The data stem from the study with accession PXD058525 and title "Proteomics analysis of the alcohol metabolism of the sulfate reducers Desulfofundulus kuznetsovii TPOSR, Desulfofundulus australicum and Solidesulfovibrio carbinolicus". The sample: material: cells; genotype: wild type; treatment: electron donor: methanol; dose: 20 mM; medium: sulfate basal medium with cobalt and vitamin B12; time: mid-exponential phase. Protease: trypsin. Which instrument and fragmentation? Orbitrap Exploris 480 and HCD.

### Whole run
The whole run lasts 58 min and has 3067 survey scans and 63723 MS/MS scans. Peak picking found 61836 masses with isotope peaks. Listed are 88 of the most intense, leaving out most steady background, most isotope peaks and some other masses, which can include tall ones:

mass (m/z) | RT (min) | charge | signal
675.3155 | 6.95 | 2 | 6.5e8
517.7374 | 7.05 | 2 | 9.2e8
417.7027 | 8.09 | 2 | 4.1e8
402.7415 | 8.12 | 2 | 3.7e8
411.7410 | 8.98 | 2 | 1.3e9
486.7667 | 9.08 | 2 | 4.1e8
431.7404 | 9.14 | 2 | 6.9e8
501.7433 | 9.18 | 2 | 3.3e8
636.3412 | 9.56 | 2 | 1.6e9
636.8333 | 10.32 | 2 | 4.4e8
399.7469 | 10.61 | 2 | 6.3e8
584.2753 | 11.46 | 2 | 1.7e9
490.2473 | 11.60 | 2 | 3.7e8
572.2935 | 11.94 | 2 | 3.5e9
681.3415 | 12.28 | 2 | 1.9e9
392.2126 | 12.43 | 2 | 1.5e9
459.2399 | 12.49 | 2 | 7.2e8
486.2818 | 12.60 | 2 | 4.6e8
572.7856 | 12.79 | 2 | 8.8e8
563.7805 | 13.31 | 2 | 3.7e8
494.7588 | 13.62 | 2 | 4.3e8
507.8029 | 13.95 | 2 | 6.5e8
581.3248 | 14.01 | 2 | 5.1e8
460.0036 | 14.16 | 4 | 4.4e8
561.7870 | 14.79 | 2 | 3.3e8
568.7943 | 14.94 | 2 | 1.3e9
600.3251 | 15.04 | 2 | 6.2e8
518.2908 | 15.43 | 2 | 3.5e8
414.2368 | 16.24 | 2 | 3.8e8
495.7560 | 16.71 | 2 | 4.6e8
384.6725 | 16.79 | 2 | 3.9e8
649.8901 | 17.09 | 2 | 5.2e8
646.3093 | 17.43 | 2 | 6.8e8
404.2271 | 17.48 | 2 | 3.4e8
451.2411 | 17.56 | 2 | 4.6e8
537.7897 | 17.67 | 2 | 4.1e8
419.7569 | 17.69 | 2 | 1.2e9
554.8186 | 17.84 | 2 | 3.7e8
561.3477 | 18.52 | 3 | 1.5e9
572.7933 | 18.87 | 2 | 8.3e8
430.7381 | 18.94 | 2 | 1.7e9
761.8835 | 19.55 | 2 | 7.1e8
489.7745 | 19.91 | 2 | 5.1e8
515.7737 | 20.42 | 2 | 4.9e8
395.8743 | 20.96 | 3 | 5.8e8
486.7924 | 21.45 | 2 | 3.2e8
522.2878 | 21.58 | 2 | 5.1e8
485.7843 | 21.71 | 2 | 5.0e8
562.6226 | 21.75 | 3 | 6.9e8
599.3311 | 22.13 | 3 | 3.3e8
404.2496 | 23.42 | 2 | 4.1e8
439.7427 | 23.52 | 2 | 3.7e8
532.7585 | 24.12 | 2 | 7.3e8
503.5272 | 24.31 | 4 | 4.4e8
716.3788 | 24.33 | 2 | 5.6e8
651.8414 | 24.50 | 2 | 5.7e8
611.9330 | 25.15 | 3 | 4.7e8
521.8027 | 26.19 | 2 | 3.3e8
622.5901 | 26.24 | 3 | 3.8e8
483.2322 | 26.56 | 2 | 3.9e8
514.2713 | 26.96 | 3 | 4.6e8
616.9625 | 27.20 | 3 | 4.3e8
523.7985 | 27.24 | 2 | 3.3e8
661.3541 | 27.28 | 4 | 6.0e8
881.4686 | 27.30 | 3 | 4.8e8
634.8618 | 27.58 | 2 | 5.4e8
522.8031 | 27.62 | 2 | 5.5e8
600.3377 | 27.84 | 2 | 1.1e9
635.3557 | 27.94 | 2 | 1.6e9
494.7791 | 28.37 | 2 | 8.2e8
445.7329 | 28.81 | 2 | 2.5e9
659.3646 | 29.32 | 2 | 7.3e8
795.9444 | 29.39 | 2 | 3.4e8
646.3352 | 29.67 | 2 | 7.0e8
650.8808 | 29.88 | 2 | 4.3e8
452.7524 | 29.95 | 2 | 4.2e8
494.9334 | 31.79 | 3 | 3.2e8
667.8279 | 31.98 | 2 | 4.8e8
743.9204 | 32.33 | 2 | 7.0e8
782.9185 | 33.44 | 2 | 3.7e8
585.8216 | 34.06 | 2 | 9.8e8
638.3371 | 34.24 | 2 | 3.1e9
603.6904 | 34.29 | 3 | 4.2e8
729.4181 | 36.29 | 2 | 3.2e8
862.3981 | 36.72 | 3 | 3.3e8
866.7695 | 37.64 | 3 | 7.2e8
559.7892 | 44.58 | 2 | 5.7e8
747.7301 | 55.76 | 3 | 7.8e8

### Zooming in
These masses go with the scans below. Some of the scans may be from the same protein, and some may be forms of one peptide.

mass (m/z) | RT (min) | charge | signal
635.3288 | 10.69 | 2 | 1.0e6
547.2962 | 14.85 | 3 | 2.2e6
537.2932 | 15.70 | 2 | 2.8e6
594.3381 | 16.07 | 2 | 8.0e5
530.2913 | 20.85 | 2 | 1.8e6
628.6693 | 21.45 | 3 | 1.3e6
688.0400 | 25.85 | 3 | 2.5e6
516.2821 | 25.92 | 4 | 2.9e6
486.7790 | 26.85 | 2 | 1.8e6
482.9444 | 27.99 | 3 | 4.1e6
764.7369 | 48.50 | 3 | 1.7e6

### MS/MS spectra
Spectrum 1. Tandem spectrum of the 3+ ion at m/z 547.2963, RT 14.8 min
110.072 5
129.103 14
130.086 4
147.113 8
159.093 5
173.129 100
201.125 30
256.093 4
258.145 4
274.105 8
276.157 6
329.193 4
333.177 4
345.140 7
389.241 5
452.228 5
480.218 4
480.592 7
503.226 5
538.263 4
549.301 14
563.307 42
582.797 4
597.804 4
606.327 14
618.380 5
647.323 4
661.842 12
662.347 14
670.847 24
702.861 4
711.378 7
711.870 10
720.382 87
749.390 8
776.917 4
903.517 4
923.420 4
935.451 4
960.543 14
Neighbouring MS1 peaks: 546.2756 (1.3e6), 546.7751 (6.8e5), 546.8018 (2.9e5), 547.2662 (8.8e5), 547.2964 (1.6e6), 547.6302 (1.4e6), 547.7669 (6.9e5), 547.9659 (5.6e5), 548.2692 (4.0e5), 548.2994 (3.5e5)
Fragment ions: 147.113 y1, 276.157 y2, 389.241 y3, 618.380 y5, 903.517 y8, 960.543 y9, 549.301 y10(2+), 606.327 y11(2+), 670.847 y12(2+), 720.382 y13(2+), 480.592 y13(3+), 776.917 y14(2+), 201.125 b2, 923.420 b9, 129.103 y1-18, 130.086 y1-17, 258.145 y2-18, 661.842 y12-18(2+), 711.378 y13-18(2+), 711.870 y13-17(2+), 173.129 a2, 110.072 Imm-H, 662.347 y12-18(2+) M+1
Sequence: SLVENHGGEVTKLEK
Est. probability: 0.99
Other candidates: none
Another precursor seems to contribute: ASDAWPHGPR [z=2] - 274.105 b3, 329.193 y3, 345.140 b4, 563.307 y5, 749.390 y6, 935.451 y8

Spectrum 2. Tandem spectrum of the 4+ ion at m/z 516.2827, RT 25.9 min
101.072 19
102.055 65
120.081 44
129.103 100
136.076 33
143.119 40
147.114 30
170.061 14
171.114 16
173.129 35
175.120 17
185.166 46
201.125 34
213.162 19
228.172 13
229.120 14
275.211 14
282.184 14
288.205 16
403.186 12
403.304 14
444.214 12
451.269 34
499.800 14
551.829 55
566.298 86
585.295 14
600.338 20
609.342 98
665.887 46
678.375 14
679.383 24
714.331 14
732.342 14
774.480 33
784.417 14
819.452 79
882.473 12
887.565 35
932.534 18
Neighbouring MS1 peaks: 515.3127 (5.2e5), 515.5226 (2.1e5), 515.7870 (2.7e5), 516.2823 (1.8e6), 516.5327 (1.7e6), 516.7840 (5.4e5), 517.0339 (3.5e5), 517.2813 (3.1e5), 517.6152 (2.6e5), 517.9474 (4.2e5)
Fragment ions: 147.114 y1, 275.211 y2, 403.304 y3, 774.480 y6, 887.565 y7, 551.829 y9(2+), 609.342 y10(2+), 665.887 y11(2+), 201.125 b2, 732.342 b7, 129.103 y1-18, 499.800 y8-17(2+), 600.338 y10-18(2+), 282.184 b3-18, 585.295 b6-18, 714.331 b7-18, 173.129 a2, 403.186 int(TVSD), 444.214 int(IDSQ), 101.072 Imm-Q, 102.055 Imm-E
Sequence: VTVSDTEIDSQIEEIKKK
Est. probability: 0.99
Other candidates: none

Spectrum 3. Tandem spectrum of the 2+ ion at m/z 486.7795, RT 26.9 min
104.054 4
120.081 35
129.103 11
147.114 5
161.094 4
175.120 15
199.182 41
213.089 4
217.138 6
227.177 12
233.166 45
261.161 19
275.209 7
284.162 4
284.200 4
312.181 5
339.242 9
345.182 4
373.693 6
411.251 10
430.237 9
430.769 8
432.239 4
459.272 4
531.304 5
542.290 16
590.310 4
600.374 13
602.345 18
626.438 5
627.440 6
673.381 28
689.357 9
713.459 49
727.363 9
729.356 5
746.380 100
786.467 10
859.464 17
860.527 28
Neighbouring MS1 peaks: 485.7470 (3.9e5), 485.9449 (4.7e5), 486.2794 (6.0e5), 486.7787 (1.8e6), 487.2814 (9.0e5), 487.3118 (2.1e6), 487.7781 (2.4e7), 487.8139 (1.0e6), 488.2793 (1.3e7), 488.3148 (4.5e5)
Fragment ions: 175.120 y1, 312.181 y2, 411.251 y3, 542.290 y4, 689.357 y5, 345.182 y5(2+), 746.380 y6, 373.693 y6(2+), 859.464 y7, 430.237 y7(2+), 227.177 b2, 284.200 b3, 729.356 y6-17, 199.182 a2, 104.054 Imm-M, 120.081 Imm-F
Sequence: LLGFMVHR
Est. probability: 0.99
Other candidates: none
Another precursor seems to contribute: STIAAVWAR [z=2] - 432.239 y3, 531.304 y4, 602.345 y5, 673.381 y6, 786.467 y7

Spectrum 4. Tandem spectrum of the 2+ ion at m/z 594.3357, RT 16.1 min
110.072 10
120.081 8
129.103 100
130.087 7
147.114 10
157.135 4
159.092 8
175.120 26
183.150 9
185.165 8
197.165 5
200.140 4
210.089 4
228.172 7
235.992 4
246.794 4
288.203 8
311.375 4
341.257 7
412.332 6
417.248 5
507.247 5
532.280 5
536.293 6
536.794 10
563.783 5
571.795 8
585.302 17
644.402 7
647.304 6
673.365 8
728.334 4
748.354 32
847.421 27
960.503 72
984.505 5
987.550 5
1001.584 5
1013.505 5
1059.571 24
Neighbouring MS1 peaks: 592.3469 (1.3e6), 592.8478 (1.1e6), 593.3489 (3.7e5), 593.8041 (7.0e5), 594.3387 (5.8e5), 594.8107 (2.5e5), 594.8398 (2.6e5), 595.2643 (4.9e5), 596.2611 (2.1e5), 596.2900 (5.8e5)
Fragment ions: 175.120 y1, 288.203 y2, 417.248 y3, 532.280 y4, 647.304 y5, 748.354 y6, 847.421 y7, 960.503 y8, 1059.571 y9, 228.172 b2, 341.257 b3
Sequence: KVLVTDDEIR
Est. probability: 0.99
Other candidates: none

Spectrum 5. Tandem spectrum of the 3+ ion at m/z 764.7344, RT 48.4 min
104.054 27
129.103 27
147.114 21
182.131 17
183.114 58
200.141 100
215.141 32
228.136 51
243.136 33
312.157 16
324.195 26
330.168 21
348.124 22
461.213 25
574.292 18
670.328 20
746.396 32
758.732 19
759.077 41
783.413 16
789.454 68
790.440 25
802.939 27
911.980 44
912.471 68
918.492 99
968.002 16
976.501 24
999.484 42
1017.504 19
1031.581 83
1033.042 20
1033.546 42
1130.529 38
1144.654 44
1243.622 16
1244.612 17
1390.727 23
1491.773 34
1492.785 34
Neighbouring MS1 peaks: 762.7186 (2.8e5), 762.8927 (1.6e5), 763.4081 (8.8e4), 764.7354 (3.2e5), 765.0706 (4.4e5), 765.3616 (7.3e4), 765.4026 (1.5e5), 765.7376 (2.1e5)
Fragment ions: 147.114 y1, 789.454 y7, 918.492 y8, 1031.581 y9, 1144.654 y10, 1390.727 y12, 1491.773 y13, 746.396 y13(2+), 802.939 y14(2+), 911.980 y16(2+), 976.501 y17(2+), 1033.042 y18(2+), 228.136 b2, 1017.504 b9, 129.103 y1-18, 968.002 y17-17(2+), 324.195 b3-17, 670.328 b6-18, 783.413 b7-18, 999.484 b9-18, 1130.529 b10-18, 1243.622 b11-18, 1244.612 b11-17, 200.141 a2, 758.732 precursor-18(3+), 759.077 precursor-17(3+), 215.141 int(IT), 243.136 int(LE), 312.157 int(LES-18), 330.168 int(LES), 348.124 int(ESM), 461.213 int(LESM), 104.054 Imm-M, 1033.546 y18(2+) M+1, 1492.785 y13 M+1
Sequence: QVLESMITDMLIESEANKLK
Est. probability: 0.99
Other candidates: none

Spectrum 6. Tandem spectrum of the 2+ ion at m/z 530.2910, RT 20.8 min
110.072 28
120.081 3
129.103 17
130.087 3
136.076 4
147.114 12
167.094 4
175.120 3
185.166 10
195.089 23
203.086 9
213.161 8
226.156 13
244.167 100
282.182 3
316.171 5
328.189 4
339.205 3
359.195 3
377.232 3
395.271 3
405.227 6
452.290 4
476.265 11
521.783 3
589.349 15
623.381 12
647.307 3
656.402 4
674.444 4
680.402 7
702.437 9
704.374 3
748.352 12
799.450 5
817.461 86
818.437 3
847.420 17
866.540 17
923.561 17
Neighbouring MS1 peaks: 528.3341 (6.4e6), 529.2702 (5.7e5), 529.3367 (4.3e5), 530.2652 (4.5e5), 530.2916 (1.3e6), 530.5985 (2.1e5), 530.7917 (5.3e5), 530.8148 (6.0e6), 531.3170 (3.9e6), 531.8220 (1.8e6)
Compared with scan 4, the neutral mass is about 128.09 Da lighter. Shared peaks include scan 4's y1, y5, y6 and y7. Shifted by that mass: that scan's b3 to 213.161 (b2 here).
Fragment ions: 175.120 y1, 647.307 y5, 748.352 y6, 847.420 y7, 213.161 b2, 395.271 b4-18, 185.166 a2, 521.783 precursor-17(2+)
Sequence: VLVTDDEIR
Est. probability: 0.90
Other candidates: none
Another precursor seems to contribute: HGPIALIDPK [z=2] - 147.114 y1, 195.089 b2, 244.167 y2, 359.195 y3, 405.227 b4, 476.265 b5, 589.349 b6, 656.402 y6, 702.437 b7, 817.461 b8, 866.540 y8, 923.561 y9

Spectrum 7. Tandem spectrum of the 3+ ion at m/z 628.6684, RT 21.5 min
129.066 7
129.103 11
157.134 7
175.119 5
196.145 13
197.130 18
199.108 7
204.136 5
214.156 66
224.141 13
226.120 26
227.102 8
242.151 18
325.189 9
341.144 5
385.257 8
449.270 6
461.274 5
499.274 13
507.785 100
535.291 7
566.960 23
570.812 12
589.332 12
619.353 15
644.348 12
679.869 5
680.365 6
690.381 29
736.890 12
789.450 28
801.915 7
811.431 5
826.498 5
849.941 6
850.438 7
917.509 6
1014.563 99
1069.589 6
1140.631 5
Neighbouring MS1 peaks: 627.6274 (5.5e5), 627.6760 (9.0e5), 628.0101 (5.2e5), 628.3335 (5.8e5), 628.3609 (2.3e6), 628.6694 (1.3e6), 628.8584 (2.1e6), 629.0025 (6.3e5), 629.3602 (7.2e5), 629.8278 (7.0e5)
Fragment ions: 175.119 y1, 385.257 y3, 826.498 y8, 449.270 y9(2+), 1069.589 y11, 535.291 y11(2+), 1140.631 y12, 570.812 y12(2+), 644.348 y13(2+), 679.869 y14(2+), 736.890 y15(2+), 849.941 y17(2+), 566.960 y17(3+), 157.134 a2, 680.365 y14(2+) M+1, 850.438 y17(2+) M+1
Sequence: LAPENAFAGDAGGQAKPLR picked at isotope +1
Est. probability: 0.90
Other candidates: none

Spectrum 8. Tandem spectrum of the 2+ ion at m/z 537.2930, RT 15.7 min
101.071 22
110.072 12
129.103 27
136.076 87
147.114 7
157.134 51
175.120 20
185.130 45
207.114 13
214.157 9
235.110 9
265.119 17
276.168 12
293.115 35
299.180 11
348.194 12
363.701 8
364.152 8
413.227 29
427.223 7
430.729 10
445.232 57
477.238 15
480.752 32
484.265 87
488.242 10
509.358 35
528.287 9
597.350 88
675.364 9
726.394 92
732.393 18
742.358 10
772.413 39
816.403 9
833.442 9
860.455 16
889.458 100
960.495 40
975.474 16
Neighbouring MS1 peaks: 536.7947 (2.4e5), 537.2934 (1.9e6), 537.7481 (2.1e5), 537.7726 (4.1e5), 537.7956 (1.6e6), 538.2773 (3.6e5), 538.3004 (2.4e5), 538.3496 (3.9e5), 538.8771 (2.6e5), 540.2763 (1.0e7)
Fragment ions: 175.120 y1, 276.168 y2, 413.227 y3, 484.265 y4, 597.350 y5, 299.180 y5(2+), 726.394 y6, 363.701 y6(2+), 889.458 y7, 445.232 y7(2+), 960.495 y8, 480.752 y8(2+), 185.130 b2, 348.194 b3, 477.238 b4, 157.134 a2, 528.287 precursor-18(2+), 207.114 int(AY-28), 235.110 int(AY), 265.119 int(YE-28), 293.115 int(YE), 364.152 int(AYE), 110.072 Imm-H, 136.076 Imm-Y
Sequence: LAYEIAHTR
Est. probability: 0.99
Other candidates: none

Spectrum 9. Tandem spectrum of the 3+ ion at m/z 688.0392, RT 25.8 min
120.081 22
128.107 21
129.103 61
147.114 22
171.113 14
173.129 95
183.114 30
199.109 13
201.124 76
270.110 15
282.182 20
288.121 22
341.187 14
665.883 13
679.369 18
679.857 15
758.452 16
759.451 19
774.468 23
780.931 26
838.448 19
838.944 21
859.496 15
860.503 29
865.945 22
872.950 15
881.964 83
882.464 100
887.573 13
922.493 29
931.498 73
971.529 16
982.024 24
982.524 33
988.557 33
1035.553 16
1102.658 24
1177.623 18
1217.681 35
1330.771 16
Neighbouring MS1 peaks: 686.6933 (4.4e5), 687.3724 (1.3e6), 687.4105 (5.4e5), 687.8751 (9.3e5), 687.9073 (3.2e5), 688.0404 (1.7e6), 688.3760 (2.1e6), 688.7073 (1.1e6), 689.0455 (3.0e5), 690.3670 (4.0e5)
Same neutral mass as scan 2, in a different charge state and at about the same time. Recurring here: scan 2's b2, y1, y6, y7 and y11(2+).
Fragment ions: 147.114 y1, 774.468 y6, 887.573 y7, 1102.658 y9, 1217.681 y10, 1330.771 y11, 665.883 y11(2+), 780.931 y13(2+), 838.448 y14(2+), 881.964 y15(2+), 931.498 y16(2+), 982.024 y17(2+), 201.124 b2, 129.103 y1-18, 872.950 y15-18(2+), 922.493 y16-18(2+), 183.114 b2-18, 282.182 b3-18, 173.129 a2, 838.944 y14(2+) M+1, 882.464 y15(2+) M+1, 982.524 y17(2+) M+1
Sequence: VTVSDTEIDSQIEEIKKK
Est. probability: 0.99
Other candidates: none

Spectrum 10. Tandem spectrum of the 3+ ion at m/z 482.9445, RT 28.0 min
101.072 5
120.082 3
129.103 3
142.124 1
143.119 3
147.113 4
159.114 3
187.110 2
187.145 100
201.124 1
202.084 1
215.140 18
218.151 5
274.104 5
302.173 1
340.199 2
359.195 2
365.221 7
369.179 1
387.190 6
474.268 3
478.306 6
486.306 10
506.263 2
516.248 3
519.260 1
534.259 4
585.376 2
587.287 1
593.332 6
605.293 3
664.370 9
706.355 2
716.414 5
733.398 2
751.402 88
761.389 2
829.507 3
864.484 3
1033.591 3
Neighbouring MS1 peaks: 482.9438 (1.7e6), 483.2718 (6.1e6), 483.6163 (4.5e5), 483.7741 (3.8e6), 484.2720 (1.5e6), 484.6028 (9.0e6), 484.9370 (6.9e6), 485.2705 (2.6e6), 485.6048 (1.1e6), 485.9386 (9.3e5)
Fragment ions: 147.113 y1, 486.306 y4, 585.376 y5, 716.414 y6, 829.507 y7, 1033.591 y9, 187.110 b2, 129.103 y1-18, 159.114 a2, 120.082 Imm-F
Sequence: VSGGLGFIMVPNKK
Est. probability: 0.90
Other candidates: none

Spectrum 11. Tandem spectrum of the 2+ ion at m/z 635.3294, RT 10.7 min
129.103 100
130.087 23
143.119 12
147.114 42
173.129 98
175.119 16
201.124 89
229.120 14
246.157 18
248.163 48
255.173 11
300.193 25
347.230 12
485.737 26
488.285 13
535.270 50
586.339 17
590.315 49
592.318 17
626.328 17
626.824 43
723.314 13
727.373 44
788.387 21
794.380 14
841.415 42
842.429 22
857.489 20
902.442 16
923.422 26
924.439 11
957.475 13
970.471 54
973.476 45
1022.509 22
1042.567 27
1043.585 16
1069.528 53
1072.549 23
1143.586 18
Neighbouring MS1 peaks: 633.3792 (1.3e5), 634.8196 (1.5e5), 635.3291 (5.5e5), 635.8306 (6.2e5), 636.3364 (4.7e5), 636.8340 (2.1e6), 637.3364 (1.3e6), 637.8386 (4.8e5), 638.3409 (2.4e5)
Relative to scan 1, this peptide measures about 370.22 Da lighter. Recurring here: scan 1's b2, b9 and y1. Shifted by that mass, divided by the ion's charge: scan 1's y5 to 248.163 (y2 here), y9 to 590.315 (y6 here), y12(2+) to 485.737 (y9(2+) here), y13(2+) to 535.270 (y10(2+) here).
Fragment ions: 147.114 y1, 248.163 y2, 347.230 y3, 590.315 y6, 727.373 y7, 841.415 y8, 970.471 y9, 485.737 y9(2+), 1069.528 y10, 535.270 y10(2+), 201.124 b2, 300.193 b3, 794.380 b8, 923.422 b9, 1022.509 b10, 129.103 y1-18, 130.087 y1-17, 173.129 a2, 626.328 precursor-18(2+), 626.824 precursor-17(2+), 229.120 int(VE)
Sequence: SLVENHGGEVTK
Est. probability: 0.99
Other candidates: none

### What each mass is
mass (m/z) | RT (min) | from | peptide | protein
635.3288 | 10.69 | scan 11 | SLVENHGGEVTK | rpsF
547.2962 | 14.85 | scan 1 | SLVENHGGEVTKLEK | rpsF
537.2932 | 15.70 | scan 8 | LAYEIAHTR | rpsF
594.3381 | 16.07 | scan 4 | KVLVTDDEIR | Peptidylprolyl isomerase (A0A4P6I182)
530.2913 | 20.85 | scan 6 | VLVTDDEIR | Peptidylprolyl isomerase (A0A4P6I182)
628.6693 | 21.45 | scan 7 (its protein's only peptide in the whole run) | LAPENAFAGDAGGQAKPLR picked at isotope +1 | Uncharacterized protein (A0A4P6HK91) (rests on one peptide)
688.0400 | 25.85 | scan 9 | VTVSDTEIDSQIEEIKKK | Peptidylprolyl isomerase (A0A4P6I182)
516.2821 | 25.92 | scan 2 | VTVSDTEIDSQIEEIKKK | Peptidylprolyl isomerase (A0A4P6I182)
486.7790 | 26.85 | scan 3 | LLGFMVHR | Peptidylprolyl isomerase (A0A4P6I182)
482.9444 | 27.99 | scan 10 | VSGGLGFIMVPNKK | Peptidylprolyl isomerase (A0A4P6I182)
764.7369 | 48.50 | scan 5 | QVLESMITDMLIESEANKLK | Peptidylprolyl isomerase (A0A4P6I182)

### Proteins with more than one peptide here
- Scans 1, 8 and 11: 3 peptides of Small ribosomal subunit protein bS6 (rpsF, A0A1M6D3X8, Desulfofundulus thermosubterraneus). These scans cover residues 28-42 and 48-56 of its 95 residues.
- Scans 2, 3, 4, 5, 6, 9 and 10: 6 peptides of Peptidylprolyl isomerase (C3Y92_09950, A0A4P6I182, Solidesulfovibrio carbinolicus). These scans cover residues 73-110, 145-162 and 183-196 of its 330 residues.